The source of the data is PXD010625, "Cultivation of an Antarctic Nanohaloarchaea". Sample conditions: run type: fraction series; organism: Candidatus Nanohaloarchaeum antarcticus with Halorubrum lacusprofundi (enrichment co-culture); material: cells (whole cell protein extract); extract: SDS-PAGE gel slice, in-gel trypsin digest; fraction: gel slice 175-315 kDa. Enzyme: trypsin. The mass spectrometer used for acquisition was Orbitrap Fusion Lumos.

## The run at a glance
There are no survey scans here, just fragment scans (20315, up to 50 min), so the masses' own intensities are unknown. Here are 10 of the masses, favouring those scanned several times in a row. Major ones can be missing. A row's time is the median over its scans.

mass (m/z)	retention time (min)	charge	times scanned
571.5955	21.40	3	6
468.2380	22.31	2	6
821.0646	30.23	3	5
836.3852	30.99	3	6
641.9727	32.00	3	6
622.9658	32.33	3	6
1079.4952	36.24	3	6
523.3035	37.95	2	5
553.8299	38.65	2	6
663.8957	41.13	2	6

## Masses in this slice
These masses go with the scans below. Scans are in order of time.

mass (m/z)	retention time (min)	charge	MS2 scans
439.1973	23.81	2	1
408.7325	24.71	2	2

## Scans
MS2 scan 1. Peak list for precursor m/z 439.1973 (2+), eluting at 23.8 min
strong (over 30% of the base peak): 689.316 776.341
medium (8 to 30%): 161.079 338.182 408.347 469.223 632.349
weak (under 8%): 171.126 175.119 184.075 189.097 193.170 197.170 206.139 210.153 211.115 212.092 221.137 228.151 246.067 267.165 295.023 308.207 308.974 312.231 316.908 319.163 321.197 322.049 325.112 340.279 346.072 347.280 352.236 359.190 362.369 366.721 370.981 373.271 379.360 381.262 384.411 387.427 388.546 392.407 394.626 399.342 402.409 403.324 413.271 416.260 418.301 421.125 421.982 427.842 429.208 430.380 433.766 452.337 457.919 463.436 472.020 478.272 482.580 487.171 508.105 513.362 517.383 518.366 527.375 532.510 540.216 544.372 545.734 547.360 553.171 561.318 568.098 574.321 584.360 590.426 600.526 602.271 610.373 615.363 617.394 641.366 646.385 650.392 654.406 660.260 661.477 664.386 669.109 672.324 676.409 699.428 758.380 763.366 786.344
Rank 1: TSGYMYR 98%
Assignments: 175.119: y1 +R, 338.182: y2 +Y, 469.223: y3 +M, 689.316: y5 +GY, 776.341: y6 +S, 540.216: b5

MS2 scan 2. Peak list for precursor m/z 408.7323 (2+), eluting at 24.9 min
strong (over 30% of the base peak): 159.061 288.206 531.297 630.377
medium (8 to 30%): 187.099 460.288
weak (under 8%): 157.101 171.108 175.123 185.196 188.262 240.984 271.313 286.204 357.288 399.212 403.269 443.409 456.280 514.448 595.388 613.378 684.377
Rank 1: SVVAGDLR 98%
Assignments: 175.123: y1 +R, 288.206: y2 +L, 531.297: y5 +AGD, 630.377: y6 +V

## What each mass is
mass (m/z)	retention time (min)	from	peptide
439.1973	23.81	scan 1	TSGYMYR
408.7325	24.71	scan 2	SVVAGDLR